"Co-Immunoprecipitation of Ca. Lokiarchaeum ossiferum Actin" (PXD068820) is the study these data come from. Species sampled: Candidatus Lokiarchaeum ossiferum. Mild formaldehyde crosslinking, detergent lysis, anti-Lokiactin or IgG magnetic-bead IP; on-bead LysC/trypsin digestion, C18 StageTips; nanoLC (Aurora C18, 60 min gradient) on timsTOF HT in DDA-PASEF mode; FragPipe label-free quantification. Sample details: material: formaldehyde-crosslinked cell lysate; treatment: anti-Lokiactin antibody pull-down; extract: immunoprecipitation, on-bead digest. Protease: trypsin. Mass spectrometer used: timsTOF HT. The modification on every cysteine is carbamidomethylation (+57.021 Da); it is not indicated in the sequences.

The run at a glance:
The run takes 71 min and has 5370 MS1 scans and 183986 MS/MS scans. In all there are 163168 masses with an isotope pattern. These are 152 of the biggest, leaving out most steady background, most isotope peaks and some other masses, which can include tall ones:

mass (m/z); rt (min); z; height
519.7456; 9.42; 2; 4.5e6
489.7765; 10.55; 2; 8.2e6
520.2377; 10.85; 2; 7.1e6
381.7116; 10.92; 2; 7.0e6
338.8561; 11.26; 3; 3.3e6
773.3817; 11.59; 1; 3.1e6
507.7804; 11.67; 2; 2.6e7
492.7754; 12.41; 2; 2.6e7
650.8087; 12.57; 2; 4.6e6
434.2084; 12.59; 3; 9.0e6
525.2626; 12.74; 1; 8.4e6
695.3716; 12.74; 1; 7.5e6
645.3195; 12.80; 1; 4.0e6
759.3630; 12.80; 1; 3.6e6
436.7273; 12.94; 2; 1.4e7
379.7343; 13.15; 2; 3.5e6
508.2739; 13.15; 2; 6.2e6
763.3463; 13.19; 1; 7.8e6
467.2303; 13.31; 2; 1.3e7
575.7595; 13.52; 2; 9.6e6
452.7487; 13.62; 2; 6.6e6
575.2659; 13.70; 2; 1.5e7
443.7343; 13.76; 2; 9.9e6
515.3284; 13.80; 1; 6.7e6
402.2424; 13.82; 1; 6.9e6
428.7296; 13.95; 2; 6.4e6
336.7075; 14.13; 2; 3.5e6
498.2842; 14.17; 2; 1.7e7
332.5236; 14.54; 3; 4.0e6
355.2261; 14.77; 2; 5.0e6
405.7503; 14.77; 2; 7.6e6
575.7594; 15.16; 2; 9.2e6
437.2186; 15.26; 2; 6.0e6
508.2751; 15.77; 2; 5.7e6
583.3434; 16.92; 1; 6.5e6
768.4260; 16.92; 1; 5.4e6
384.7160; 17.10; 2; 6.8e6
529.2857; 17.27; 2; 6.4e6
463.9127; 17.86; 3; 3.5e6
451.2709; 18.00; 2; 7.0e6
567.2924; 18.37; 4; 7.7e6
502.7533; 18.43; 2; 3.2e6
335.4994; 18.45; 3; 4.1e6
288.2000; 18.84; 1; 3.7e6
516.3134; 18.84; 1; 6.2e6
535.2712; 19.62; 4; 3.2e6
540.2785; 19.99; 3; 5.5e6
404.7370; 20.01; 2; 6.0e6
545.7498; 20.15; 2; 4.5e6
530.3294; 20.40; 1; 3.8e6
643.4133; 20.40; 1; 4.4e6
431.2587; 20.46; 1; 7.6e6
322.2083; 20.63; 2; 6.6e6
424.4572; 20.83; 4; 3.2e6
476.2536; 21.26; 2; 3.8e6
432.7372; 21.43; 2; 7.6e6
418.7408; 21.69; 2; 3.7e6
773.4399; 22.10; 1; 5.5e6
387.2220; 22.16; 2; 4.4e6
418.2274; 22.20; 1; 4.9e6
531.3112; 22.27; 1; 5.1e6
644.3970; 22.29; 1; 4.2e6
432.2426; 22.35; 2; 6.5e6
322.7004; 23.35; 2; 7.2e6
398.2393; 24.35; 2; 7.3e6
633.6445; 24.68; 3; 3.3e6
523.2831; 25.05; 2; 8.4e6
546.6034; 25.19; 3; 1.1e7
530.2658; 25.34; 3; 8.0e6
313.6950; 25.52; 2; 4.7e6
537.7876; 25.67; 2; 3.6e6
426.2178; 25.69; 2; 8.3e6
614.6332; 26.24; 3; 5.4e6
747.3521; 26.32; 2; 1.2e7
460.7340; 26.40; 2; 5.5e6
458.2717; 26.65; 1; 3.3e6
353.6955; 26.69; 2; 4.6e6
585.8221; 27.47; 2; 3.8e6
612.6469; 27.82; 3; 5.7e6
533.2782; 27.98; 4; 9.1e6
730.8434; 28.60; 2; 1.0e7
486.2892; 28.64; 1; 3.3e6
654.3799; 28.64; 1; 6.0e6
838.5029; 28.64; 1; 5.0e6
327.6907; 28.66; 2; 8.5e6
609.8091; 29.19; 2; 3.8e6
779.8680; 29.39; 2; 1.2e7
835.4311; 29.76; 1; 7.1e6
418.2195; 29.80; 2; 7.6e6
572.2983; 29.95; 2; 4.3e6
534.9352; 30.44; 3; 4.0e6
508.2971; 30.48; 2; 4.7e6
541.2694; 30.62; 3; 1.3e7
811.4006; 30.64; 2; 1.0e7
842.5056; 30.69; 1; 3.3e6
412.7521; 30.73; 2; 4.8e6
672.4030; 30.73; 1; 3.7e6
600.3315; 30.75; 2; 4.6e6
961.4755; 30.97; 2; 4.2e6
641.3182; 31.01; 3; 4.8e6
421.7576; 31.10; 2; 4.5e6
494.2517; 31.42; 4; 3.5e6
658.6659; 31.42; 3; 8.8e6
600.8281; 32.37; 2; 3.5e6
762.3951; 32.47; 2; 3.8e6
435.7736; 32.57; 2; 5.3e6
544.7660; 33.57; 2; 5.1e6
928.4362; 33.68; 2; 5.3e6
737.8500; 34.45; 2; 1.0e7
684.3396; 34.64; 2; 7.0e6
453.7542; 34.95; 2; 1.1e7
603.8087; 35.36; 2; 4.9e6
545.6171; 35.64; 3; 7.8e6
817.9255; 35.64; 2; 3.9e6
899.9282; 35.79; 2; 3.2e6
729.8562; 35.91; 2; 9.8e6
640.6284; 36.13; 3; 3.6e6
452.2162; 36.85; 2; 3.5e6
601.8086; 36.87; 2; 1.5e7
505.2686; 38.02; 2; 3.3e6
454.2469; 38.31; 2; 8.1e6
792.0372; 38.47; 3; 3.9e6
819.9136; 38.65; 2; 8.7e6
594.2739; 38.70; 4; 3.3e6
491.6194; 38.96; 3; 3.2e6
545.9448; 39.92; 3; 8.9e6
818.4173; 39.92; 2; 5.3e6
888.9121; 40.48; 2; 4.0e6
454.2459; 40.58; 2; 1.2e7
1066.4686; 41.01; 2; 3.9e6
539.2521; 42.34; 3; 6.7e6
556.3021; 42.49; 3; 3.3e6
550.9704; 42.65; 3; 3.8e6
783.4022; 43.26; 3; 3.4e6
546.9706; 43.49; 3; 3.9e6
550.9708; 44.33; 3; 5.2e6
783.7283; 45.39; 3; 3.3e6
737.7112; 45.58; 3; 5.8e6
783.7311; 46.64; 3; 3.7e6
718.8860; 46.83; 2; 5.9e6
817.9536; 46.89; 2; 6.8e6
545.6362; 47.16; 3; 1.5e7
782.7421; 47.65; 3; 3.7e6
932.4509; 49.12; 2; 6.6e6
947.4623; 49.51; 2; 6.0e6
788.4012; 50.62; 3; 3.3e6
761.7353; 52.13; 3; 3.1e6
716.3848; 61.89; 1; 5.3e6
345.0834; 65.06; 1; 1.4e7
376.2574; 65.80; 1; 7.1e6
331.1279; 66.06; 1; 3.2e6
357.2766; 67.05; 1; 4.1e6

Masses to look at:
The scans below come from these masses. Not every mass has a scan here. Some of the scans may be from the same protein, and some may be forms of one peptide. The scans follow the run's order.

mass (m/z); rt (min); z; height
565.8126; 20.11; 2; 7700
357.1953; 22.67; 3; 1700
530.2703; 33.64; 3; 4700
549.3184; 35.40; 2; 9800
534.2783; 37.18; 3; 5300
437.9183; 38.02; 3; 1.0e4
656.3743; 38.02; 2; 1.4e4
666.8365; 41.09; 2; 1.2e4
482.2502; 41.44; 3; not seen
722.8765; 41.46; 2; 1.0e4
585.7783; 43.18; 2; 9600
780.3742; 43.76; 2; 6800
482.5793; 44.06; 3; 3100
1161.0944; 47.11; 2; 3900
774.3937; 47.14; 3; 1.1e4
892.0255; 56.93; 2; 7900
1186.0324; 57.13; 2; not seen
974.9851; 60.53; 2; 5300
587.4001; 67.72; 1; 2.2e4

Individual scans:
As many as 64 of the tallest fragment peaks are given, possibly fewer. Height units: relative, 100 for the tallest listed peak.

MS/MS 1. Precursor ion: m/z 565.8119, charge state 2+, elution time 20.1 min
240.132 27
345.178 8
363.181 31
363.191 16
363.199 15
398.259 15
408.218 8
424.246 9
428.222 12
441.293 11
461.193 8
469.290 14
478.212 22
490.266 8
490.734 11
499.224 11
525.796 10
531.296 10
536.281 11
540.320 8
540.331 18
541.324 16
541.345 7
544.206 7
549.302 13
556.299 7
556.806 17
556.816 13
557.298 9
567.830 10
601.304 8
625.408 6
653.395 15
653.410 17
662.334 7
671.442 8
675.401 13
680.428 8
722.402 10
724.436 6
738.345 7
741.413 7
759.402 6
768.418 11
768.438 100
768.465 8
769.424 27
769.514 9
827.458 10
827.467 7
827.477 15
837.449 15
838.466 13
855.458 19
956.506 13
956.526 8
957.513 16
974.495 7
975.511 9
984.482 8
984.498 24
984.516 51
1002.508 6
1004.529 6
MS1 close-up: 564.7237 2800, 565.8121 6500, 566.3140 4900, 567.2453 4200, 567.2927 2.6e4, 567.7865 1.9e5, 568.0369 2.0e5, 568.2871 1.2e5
Annotated peaks: 363.19 y3 +SEK, 478.21 y4 +D, 662.33 y6 +AL, 398.26 b3 +RIQ, 469.29 b4 +A, 540.32 b5 +A, 653.41 b6 +L, 768.44 b7 +D, 855.46 b8 +S, 984.52 b9 +E, 345.18 y3-H2O, 461.19 y4-NH3, 956.51 y9-H2O, 837.45 b8-H2O, 441.29 a4, 827.48 a8, 556.81 precursor-H2O(2+), 557.30 precursor-NH3(2+)
Call: RIQAALDSEK (almost certain, 99%)
Protein: site-specific DNA-methyltransferase (adenine-specific) (NEF87_000479, A0ABY6HNP7)

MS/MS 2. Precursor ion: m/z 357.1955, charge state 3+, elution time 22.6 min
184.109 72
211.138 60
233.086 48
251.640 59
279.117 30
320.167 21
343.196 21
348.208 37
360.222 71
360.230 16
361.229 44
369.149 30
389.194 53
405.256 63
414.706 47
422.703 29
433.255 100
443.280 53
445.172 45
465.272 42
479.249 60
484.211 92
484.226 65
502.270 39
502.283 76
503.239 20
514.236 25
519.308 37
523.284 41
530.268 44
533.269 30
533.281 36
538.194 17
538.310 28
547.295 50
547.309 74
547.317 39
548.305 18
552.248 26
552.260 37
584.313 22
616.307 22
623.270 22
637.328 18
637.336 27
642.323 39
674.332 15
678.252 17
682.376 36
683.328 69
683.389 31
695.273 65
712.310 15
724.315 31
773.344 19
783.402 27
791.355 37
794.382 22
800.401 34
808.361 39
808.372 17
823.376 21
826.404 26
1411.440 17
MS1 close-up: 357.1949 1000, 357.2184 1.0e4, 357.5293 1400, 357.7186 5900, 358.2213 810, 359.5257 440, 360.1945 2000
Annotated peaks: 360.22 y3 +NVK, 523.28 y4 +Y, 637.33 y5 +N, 800.40 y6 +Y, 433.26 b3 +IRY, 547.30 b4 +N, 343.20 y3-NH3, 530.27 b4-NH3, 405.26 a3
Call: IRYNYNVK (about even, 60%); or none of these (about even, 40%)
Protein: Carboxypeptidase regulatory-like domain-containing protein (NEF87_003374, A0ABY6HX02), if the peptide is right

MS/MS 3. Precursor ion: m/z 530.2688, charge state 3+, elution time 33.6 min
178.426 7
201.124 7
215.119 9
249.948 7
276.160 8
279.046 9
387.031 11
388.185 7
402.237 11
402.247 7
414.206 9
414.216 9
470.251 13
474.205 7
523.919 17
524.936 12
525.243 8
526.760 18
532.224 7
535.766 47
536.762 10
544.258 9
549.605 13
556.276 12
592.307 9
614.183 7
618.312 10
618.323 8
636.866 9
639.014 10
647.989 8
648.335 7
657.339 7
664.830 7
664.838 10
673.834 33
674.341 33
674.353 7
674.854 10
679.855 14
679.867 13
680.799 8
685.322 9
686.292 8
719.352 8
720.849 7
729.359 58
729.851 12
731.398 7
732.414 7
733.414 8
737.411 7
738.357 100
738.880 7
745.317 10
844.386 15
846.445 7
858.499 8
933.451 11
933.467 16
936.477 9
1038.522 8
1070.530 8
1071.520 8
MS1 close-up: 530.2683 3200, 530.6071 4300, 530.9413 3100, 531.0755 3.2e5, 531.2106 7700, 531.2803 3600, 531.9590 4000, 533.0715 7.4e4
Annotated peaks: 402.25 y3 +VQR, 618.32 y5 +DT, 731.40 y6 +I, 846.45 y7 +D, 933.47 y8 +S, 1070.53 y9 +H, 535.77 y9(2+), 592.31 y10(2+) +L, 673.83 y11(2+) +Y, 738.36 y12(2+) +E, 526.76 y9-H2O(2+), 664.83 y11-H2O(2+), 729.36 y12-H2O(2+), 729.85 y12-NH3(2+), 388.19 b3-H2O, 201.12 internal TV, 414.22 internal YLH, 674.34 y11(2+)+i
Call: IEYLHSDIDTVQR (almost certain, 99%)
Protein: UvrABC system protein B (uvrB, A0ABY6HQP4)

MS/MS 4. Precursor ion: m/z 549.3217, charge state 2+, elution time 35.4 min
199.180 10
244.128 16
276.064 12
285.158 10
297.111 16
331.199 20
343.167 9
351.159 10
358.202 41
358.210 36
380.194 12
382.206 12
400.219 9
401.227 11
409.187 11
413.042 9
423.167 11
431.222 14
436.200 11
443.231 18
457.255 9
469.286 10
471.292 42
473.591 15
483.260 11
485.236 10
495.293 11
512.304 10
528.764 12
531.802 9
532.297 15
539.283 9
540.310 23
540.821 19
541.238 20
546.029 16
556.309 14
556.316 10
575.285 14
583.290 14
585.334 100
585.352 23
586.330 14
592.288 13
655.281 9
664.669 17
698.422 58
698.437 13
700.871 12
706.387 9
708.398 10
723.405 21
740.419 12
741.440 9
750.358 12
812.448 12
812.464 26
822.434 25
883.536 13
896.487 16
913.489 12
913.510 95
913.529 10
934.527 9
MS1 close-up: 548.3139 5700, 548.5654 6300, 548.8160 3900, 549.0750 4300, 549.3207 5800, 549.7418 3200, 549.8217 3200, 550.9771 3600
Annotated peaks: 358.21 y3 +PNK, 471.29 y4 +L, 585.33 y5 +N, 698.42 y6 +I, 812.46 y7 +N, 913.51 y8 +T, 457.26 y8(2+), 400.22 b4, 740.42 b7 +INL, 244.13 y2-NH3, 896.49 y8-NH3, 382.21 b4-H2O, 495.29 b5-H2O, 723.41 b7-NH3, 540.31 precursor-H2O(2+)
Call: ALTNINLPNK (almost certain, 99%)
Protein: Carboxypeptidase regulatory-like domain-containing protein (NEF87_003374, A0ABY6HX02)

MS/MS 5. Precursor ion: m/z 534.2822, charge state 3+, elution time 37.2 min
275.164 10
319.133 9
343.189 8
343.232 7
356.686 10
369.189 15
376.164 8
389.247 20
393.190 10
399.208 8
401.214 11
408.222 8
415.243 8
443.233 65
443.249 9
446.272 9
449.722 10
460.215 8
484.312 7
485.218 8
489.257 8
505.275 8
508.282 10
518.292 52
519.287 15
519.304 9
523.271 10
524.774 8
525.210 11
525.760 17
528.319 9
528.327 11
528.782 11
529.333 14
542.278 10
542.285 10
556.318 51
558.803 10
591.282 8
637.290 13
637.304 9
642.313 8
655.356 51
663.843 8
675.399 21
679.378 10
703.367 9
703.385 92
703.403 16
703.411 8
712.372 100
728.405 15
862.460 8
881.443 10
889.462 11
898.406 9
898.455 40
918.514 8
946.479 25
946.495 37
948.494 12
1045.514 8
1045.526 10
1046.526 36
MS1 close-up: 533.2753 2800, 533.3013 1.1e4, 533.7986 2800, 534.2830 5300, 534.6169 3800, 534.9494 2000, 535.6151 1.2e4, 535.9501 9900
Annotated peaks: 389.25 y3 +LTR, 518.29 y4 +E, 655.36 y5 +H, 712.37 y6 +G, 356.69 y6(2+), 898.46 y7 +W, 449.72 y7(2+), 1045.53 y8 +F, 523.27 y8(2+), 443.23 b4, 556.32 b5 +I, 703.39 b6 +F, 889.46 b7 +W, 946.50 b8 +G, 542.28 b9(2+) +H, 881.44 y7-NH3, 343.19 b6-H2O(2+), 528.33 a5
Call: RANTIFWGHELTR (almost certain, 99%)
Protein: Small ribosomal subunit protein eS1 (rps3ae, A0ABY6HJZ7)

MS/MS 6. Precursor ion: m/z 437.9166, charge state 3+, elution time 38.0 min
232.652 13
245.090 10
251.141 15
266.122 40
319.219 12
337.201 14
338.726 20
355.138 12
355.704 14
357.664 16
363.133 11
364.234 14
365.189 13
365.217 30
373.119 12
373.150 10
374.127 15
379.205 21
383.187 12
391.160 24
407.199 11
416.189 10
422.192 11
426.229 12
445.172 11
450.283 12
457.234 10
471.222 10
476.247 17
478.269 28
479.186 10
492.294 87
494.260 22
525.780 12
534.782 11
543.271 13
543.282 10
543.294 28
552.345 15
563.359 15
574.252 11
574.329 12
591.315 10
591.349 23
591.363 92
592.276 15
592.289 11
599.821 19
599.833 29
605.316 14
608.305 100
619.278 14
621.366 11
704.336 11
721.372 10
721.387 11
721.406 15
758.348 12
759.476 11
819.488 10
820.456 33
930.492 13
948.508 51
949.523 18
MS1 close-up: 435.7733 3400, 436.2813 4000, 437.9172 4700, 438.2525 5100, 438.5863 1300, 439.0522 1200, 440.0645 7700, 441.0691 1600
Annotated peaks: 365.22 y3 +FAK, 494.26 y4 +E, 608.31 y5 +N, 721.39 y6 +L, 820.46 y7 +V, 948.51 y8 +Q, 543.29 y9(2+) +H, 599.83 y10(2+) +I, 364.23 b3 +IIH, 492.29 b4 +Q, 591.36 b5 +V, 476.25 y4-H2O, 534.78 y9-NH3(2+), 591.32 y10-NH3(2+), 574.33 b5-NH3, 930.49 b8-NH3, 266.12 internal HQ, 373.15 internal NEF-H2O, 391.16 internal NEF
Call: IIHQVLNEFAK (almost certain, 99%)
Protein: Small ribosomal subunit protein eS1 (rps3ae, A0ABY6HJZ7)

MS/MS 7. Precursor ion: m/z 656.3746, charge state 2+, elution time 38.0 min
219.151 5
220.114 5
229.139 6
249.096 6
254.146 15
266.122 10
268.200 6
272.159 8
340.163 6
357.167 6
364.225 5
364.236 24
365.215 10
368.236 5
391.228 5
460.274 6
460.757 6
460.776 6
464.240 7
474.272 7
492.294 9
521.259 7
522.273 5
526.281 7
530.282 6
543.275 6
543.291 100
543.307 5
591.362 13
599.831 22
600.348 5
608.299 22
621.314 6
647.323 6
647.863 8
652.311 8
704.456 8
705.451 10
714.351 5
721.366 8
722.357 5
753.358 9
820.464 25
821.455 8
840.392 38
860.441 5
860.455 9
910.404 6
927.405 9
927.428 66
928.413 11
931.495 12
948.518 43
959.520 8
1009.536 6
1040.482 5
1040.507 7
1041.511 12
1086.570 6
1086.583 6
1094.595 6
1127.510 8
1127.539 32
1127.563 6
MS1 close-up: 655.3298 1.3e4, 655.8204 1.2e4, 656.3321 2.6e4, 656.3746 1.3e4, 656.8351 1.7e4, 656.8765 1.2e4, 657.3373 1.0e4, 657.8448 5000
The same neutral mass as scan 6, in a different charge state and at about the same time. The peaks in common include that scan's b4, b5, y3, y5, y7, y8, y9(2+) and y10(2+).
Annotated peaks: 365.22 y3 +FAK, 608.30 y5 +NE, 820.46 y7 +VL, 948.52 y8 +Q, 543.29 y9(2+) +H, 599.83 y10(2+) +I, 364.24 b3 +IIH, 492.29 b4 +Q, 591.36 b5 +V, 704.46 b6 +L, 474.27 b8(2+) +NE, 1094.60 b9 +F, 931.50 y8-NH3, 647.86 precursor-NH3(2+)
Call: IIHQVLNEFAK (almost certain, 99%)
Protein: Small ribosomal subunit protein eS1 (rps3ae, A0ABY6HJZ7)

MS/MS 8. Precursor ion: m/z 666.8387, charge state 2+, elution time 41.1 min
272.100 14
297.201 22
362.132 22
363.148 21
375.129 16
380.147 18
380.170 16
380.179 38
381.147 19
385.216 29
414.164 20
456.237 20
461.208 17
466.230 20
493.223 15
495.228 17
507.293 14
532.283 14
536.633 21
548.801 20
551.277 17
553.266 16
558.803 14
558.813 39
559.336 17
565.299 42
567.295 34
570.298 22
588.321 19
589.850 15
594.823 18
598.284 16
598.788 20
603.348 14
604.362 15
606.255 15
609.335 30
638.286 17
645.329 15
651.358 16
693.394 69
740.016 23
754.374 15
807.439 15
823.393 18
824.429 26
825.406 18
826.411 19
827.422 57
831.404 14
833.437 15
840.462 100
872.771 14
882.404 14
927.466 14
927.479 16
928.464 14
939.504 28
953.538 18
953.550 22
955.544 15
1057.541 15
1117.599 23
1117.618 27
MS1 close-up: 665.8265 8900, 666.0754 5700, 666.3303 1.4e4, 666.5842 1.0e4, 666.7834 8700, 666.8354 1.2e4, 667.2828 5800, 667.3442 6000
Annotated peaks: 565.30 y5, 693.39 y6 +K, 840.46 y7 +F, 953.55 y8 +L, 558.80 y9(2+) +Y, 609.34 y10(2+) +T, 380.15 b3 +DTY, 493.22 b4 +L, 362.13 b3-H2O
Call: DTYLFKPSSFK (almost certain, 99%)
Protein: site-specific DNA-methyltransferase (adenine-specific) (NEF87_000479, A0ABY6HNP7)

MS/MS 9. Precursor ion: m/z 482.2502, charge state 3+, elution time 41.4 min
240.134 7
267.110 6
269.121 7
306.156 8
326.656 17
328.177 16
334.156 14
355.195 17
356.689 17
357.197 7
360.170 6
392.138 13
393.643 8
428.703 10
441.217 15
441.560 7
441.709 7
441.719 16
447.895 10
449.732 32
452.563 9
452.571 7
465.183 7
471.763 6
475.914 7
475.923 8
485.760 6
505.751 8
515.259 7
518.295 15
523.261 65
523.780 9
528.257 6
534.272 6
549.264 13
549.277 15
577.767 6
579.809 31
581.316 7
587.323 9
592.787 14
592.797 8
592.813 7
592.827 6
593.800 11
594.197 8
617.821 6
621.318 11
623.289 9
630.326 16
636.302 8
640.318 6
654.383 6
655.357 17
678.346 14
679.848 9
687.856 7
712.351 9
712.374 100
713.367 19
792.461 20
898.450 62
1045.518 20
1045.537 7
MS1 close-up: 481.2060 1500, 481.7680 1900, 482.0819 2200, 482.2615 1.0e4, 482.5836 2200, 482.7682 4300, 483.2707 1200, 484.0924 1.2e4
Compared with scan 5, this peptide measures about 156.10 Da lighter. Shared peaks include scan 5's y4, y5, y6, y6(2+), y7, y7(2+), y8 and y8(2+).
Annotated peaks: 518.30 y4, 655.36 y5 +H, 328.18 y5(2+), 712.37 y6 +G, 356.69 y6(2+), 898.45 y7 +W, 449.73 y7(2+), 1045.52 y8 +F, 523.26 y8(2+), 579.81 y9(2+) +I, 630.33 y10(2+) +T, 441.22 y7-NH3(2+), 621.32 y10-H2O(2+), 678.35 y11-H2O(2+), 269.12 b3-H2O, 267.11 internal HE, 334.16 internal FW, 441.72 y7-NH3(2+)+i
Call: ANTIFWGHELTR (almost certain, 99%)
Protein: Small ribosomal subunit protein eS1 (rps3ae, A0ABY6HJZ7)

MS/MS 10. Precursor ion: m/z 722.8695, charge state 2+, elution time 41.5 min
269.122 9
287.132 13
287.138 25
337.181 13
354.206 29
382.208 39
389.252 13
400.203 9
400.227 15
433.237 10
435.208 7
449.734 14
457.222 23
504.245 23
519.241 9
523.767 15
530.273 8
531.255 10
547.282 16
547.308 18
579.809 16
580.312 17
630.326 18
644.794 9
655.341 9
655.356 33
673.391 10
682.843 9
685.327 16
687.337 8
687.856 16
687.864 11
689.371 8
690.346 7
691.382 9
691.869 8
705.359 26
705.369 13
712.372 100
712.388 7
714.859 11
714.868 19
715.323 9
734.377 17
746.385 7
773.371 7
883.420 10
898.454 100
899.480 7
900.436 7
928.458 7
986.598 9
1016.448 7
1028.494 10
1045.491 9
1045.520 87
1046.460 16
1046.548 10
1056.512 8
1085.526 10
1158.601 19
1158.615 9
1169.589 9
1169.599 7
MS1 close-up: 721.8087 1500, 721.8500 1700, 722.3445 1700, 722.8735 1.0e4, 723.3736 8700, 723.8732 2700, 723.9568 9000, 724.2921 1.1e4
Same neutral mass as scan 9, at another charge and at about the same time. Shared peaks include scan 9's y5, y6, y7, y7(2+), y8, y9(2+) and y10(2+).
Annotated peaks: 389.25 y3 +LTR, 655.36 y5 +HE, 712.37 y6 +G, 898.45 y7 +W, 449.73 y7(2+), 1045.52 y8 +F, 1158.60 y9 +I, 579.81 y9(2+), 630.33 y10(2+) +T, 287.14 b3 +ANT, 400.23 b4 +I, 547.28 b5 +F, 1169.59 b10, 1028.49 y8-NH3, 269.12 b3-H2O, 382.21 b4-H2O, 773.37 b7-NH3, 580.31 y9(2+)+i
Call: ANTIFWGHELTR (almost certain, 99%)
Protein: Small ribosomal subunit protein eS1 (rps3ae, A0ABY6HJZ7)

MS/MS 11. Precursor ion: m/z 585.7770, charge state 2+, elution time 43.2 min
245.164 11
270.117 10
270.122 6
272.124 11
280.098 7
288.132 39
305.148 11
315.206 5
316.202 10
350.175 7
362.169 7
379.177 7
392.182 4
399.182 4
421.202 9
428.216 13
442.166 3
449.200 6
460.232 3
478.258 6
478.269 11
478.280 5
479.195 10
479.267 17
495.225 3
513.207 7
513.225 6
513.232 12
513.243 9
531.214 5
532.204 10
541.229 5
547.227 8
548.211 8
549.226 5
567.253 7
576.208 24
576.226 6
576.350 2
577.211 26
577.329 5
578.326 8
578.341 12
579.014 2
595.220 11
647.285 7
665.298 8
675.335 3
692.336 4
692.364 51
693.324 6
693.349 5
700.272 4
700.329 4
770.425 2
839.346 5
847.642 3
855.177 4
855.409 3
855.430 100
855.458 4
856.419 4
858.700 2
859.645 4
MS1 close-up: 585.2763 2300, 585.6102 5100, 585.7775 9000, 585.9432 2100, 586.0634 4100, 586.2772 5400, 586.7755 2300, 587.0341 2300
Annotated peaks: 315.21 y3 +APK, 478.27 y4 +Y, 692.36 y6 +DV, 855.43 y7 +Y, 428.22 y7(2+), 479.20 b3 +EWY, 675.34 y6-NH3, 576.21 b4-H2O, 288.13 a2, 541.23 internal YDVY
Call: EWYDVYAPK (almost certain, 98%)
Protein: Small ribosomal subunit protein eS1 (rps3ae, A0ABY6HJZ7)

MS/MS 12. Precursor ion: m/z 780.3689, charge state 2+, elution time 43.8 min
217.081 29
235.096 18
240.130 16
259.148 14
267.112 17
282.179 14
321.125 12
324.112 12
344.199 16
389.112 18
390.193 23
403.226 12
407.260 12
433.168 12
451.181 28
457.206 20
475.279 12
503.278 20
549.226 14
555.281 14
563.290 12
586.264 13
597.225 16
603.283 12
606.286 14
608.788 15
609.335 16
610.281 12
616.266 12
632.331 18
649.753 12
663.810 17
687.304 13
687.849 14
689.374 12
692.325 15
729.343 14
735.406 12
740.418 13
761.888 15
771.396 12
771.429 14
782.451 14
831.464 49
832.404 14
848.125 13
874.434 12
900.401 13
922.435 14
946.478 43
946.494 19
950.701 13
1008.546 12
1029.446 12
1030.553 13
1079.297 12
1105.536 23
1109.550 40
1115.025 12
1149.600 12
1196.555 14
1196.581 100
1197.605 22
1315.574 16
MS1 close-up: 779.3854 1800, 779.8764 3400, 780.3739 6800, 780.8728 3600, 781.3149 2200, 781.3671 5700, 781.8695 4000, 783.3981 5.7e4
Annotated peaks: 390.19 y3 +NEK, 503.28 y4 +L, 831.46 y7 +TNL, 946.48 y8 +D, 1109.55 y9 +Y, 555.28 y9(2+), 1196.58 y10 +S, 217.08 b2 +TD, 451.18 b4 +FS, 663.81 y11-NH3(2+), 433.17 b4-H2O
Call: TDFSYDTNLLNEK (almost certain, 99%)
Protein: Carboxypeptidase regulatory-like domain-containing protein (NEF87_003374, A0ABY6HX02)

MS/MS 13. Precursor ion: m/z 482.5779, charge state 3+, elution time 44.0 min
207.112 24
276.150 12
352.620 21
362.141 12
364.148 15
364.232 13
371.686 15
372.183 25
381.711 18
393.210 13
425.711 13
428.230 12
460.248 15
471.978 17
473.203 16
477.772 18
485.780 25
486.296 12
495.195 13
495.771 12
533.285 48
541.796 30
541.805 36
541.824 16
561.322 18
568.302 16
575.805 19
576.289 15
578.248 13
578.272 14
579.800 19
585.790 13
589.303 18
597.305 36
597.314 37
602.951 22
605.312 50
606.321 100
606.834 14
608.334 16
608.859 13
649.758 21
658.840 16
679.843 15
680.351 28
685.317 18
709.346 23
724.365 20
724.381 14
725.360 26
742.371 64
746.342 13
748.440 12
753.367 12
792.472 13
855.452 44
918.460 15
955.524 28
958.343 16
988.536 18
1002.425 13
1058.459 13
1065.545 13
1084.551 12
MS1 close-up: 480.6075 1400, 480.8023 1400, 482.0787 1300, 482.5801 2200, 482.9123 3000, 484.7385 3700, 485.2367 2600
Annotated peaks: 276.15 y2 +EK, 605.31 y5 +DTI, 742.37 y6 +H, 371.69 y6(2+), 855.45 y7 +L, 428.23 y7(2+), 477.77 y8(2+) +V, 541.80 y9(2+) +Q, 606.32 y10(2+) +E, 679.84 y11(2+) +F, 364.15 b3 +SFE, 585.79 b10(2+), 724.37 y6-H2O, 1065.55 y9-NH3, 533.29 y9-NH3(2+), 597.31 y10-H2O(2+), 207.11 a2
Call: SFEQVLHDTIEK (almost certain, 99%)
Protein: UvrABC system protein B (uvrB, A0ABY6HQP4)

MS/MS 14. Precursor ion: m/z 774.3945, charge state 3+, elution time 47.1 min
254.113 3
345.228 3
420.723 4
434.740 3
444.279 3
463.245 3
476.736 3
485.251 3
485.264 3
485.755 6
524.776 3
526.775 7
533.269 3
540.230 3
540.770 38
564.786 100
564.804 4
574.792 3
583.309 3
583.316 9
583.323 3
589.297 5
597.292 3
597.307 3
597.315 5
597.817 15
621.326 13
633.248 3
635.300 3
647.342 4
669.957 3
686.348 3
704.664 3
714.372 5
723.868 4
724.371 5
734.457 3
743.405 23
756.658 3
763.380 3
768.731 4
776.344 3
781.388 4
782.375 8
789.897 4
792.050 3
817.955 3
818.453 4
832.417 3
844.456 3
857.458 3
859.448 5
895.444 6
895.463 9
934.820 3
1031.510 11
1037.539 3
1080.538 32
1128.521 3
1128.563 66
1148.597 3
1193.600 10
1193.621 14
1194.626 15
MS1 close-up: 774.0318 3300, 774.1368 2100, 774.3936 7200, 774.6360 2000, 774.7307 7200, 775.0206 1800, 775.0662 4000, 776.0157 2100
Annotated peaks: 345.23 y3 +IGR, 743.41 y7, 857.46 y8 +N, 1031.51 y10 +SS, 1128.56 y11 +P, 564.79 y11(2+), 621.33 y12(2+) +I, 635.30 b5, 782.38 b6 +F, 895.46 b7 +I, 476.74 b8(2+) +G, 1080.54 b9 +Q, 540.77 b9(2+), 1193.62 b10 +I, 597.32 b10(2+), 789.90 b14(2+), 420.72 y8-NH3(2+), 723.87 b13-H2O(2+), 724.37 b13-NH3(2+), 781.39 b14-NH3(2+), 768.73 precursor-NH3(3+), 1194.63 b10+i
Call: TFKEEFIGQIPSSNPDSVIGR (almost certain, 99%)
Protein: Small ribosomal subunit protein eS1 (rps3ae, A0ABY6HJZ7)

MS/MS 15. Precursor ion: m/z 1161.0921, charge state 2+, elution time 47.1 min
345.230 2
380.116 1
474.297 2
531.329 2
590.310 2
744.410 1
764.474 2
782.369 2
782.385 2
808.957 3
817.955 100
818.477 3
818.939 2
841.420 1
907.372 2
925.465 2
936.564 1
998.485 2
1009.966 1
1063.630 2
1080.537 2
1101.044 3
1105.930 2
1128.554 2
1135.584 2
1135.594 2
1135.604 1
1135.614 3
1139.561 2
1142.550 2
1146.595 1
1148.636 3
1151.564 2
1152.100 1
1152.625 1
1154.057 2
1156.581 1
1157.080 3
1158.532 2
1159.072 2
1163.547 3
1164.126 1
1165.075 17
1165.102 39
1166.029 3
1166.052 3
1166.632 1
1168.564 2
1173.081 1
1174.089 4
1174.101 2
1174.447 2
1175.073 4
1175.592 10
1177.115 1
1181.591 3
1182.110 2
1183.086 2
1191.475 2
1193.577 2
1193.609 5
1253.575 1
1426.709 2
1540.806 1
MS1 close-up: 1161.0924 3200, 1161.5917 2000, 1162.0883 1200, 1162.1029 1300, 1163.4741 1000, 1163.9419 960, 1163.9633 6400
The same neutral mass as scan 14, at another charge and at about the same time. The peaks in common include scan 14's b6, b9, b10, y3 and y11.
Annotated peaks: 345.23 y3 +IGR, 531.33 y5 +SV, 1128.55 y11, 1426.71 y14 +GQI, 782.37 b6, 1080.54 b9 +IGQ, 1193.61 b10 +I, 1175.59 b10-H2O, 1152.10 precursor-H2O(2+)
Call: TFKEEFIGQIPSSNPDSVIGR (highly likely, 90%)
Protein: Small ribosomal subunit protein eS1 (rps3ae, A0ABY6HJZ7)

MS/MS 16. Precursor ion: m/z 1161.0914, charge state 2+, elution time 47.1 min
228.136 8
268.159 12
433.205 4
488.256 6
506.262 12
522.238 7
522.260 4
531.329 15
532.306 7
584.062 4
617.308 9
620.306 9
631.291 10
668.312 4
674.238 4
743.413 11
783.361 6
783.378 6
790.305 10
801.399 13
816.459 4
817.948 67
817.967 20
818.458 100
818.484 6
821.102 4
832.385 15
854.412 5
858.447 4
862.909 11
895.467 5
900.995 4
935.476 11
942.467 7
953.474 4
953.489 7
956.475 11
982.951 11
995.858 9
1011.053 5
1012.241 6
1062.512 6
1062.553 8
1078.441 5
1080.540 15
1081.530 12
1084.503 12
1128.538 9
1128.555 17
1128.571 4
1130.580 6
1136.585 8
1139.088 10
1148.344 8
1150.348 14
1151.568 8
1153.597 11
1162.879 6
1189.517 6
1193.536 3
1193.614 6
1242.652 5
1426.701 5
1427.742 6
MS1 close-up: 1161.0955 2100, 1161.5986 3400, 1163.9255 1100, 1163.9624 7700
The same precursor as scan 15 and at about the same time. The peaks in common include that scan's b9, b10, y5, y11 and y14.
Annotated peaks: 531.33 y5, 743.41 y7 +PD, 1128.57 y11, 1426.70 y14 +GQI, 506.26 b4, 895.47 b7 +EFI, 1080.54 b9 +GQ, 1193.61 b10 +I, 488.26 b4-H2O, 1062.51 b9-H2O
Call: TFKEEFIGQIPSSNPDSVIGR (highly likely, 90%)
Protein: Small ribosomal subunit protein eS1 (rps3ae, A0ABY6HJZ7)

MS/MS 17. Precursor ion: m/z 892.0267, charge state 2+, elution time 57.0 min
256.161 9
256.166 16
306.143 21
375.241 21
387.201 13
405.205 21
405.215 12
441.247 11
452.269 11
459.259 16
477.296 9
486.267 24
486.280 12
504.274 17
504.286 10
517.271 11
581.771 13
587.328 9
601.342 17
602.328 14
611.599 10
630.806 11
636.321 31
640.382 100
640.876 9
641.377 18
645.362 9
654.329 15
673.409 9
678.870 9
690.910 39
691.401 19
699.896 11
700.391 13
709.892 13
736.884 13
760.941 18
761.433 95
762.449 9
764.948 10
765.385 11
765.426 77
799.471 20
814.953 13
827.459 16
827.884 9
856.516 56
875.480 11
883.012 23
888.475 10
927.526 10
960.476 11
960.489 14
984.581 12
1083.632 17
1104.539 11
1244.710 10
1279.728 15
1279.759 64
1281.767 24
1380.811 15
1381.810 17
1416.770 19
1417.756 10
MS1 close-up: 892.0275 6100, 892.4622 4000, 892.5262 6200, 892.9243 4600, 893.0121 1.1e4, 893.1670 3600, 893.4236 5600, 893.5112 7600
Annotated peaks: 856.52 y8, 984.58 y9 +Q, 1083.63 y10 +V, 1279.76 y12 +PV, 640.38 y12(2+), 1380.81 y13 +T, 690.91 y13(2+), 256.17 b3 +VVG, 504.29 b5 +FT, 601.34 b6 +P, 700.39 b7 +V, 799.47 b8 +V, 927.53 b9 +Q, 486.27 b5-H2O, 883.01 precursor-H2O(2+), 306.14 internal GFT, 405.22 internal VGFT, 1381.81 y13+i
Call: VVGFTPVVQPAEISVLK (highly likely, 90%)
Protein: Carboxypeptidase regulatory-like domain-containing protein (NEF87_003374, A0ABY6HX02)

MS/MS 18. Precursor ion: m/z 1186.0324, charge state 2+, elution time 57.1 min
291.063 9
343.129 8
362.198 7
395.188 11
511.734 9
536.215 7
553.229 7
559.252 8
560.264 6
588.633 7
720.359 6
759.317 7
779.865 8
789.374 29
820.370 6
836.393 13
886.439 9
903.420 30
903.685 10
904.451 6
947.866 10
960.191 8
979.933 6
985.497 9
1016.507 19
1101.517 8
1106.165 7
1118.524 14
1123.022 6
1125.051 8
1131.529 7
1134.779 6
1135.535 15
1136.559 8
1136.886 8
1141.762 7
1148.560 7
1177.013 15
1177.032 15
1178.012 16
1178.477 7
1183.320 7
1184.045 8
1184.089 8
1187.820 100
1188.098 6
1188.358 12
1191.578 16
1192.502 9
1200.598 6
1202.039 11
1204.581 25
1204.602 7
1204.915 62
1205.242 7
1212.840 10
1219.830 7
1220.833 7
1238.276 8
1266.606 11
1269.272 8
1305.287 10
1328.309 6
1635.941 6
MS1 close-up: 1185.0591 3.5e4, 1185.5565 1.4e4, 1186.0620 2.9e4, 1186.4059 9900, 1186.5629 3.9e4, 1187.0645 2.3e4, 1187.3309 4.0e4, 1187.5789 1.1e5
Annotated peaks: 789.37 y7, 903.42 y8 +N, 1016.51 y9 +L, 559.25 b4, 820.37 b6 +NF, 1192.50 b9 +ENE, 560.26 y5-NH3, 979.93 y16-NH3(2+), 1177.03 precursor-H2O(2+)
Call: TFFYNFENEYLNDPSDSIR (highly likely, 90%)
Protein: Carboxypeptidase regulatory-like domain-containing protein (NEF87_003374, A0ABY6HX02)

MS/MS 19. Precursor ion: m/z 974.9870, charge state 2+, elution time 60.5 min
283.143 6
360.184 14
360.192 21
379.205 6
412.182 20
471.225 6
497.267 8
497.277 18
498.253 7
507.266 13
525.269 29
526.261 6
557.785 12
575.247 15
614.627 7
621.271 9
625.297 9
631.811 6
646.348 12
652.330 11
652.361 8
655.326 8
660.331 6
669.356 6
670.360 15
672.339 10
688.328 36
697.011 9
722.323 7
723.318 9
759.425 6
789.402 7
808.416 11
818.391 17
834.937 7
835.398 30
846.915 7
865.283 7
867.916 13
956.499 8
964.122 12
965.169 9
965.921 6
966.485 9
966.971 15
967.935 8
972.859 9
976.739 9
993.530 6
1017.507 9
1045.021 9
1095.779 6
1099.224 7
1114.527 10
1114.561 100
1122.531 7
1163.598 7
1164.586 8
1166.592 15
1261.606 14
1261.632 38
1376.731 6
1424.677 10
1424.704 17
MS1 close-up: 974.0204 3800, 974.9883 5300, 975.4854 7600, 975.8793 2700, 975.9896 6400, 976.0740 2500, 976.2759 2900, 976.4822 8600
Annotated peaks: 646.35 y5, 759.43 y6 +I, 1017.51 y8 +EE, 1114.56 y9 +P, 557.79 y9(2+), 1261.63 y10 +F, 1424.70 y11 +Y, 867.92 y13(2+) +YF, 525.27 b4, 688.33 b5 +Y, 835.40 b6 +F, 360.19 b3-H2O, 507.27 b4-H2O, 497.28 a4, 575.25 internal TYFY, 621.27 internal YFYF
Call: ITYFYFPEEIEEIQK (almost certain, 99%)
Protein: site-specific DNA-methyltransferase (adenine-specific) (NEF87_000479, A0ABY6HNP7)

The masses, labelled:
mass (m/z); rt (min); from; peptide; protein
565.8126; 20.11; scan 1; RIQAALDSEK; site-specific DNA-methyltransferase (adenine-specific) (A0ABY6HNP7)
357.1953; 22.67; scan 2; IRYNYNVK (uncertain); Carboxypeptidase regulatory-like domain-containing protein (A0ABY6HX02), if the peptide is right
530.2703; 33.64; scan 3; IEYLHSDIDTVQR; uvrB
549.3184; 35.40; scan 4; ALTNINLPNK; Carboxypeptidase regulatory-like domain-containing protein (A0ABY6HX02)
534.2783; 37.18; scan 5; RANTIFWGHELTR; rps3ae
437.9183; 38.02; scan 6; IIHQVLNEFAK; rps3ae
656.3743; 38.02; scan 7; IIHQVLNEFAK; rps3ae
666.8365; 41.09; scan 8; DTYLFKPSSFK; site-specific DNA-methyltransferase (adenine-specific) (A0ABY6HNP7)
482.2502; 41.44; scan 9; ANTIFWGHELTR; rps3ae
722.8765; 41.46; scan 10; ANTIFWGHELTR; rps3ae
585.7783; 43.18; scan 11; EWYDVYAPK; rps3ae
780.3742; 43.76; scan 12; TDFSYDTNLLNEK; Carboxypeptidase regulatory-like domain-containing protein (A0ABY6HX02)
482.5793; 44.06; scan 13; SFEQVLHDTIEK; uvrB
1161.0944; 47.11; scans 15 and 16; TFKEEFIGQIPSSNPDSVIGR; rps3ae
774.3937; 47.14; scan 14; TFKEEFIGQIPSSNPDSVIGR; rps3ae
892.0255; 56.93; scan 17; VVGFTPVVQPAEISVLK; Carboxypeptidase regulatory-like domain-containing protein (A0ABY6HX02)
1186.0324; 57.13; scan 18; TFFYNFENEYLNDPSDSIR; Carboxypeptidase regulatory-like domain-containing protein (A0ABY6HX02)
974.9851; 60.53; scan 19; ITYFYFPEEIEEIQK; site-specific DNA-methyltransferase (adenine-specific) (A0ABY6HNP7)
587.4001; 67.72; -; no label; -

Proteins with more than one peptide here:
- Scans 1, 8 and 19: 3 peptides of site-specific DNA-methyltransferase (adenine-specific) (NEF87_000479, A0ABY6HNP7). These scans cover residues 38-52, 915-925 and 1071-1080 of its 1227 residues.
- Scans 3 and 13: 2 peptides of UvrABC system protein B (uvrB, A0ABY6HQP4). These scans cover residues 471-483 and 607-618 of its 733 residues.
- Scans 4, 12, 17 and 18: 4 peptides of Carboxypeptidase regulatory-like domain-containing protein (NEF87_003374, A0ABY6HX02). These scans cover residues 163-179, 201-219, 282-291 and 308-320 of its 589 residues. Scan 2 may belong here too.
- Scans 5, 6, 7, 9, 10, 11, 14, 15 and 16: 5 peptides of Small ribosomal subunit protein eS1 (rps3ae, A0ABY6HJZ7). These scans cover residues 21-50, 81-93 and 144-154 of its 265 residues.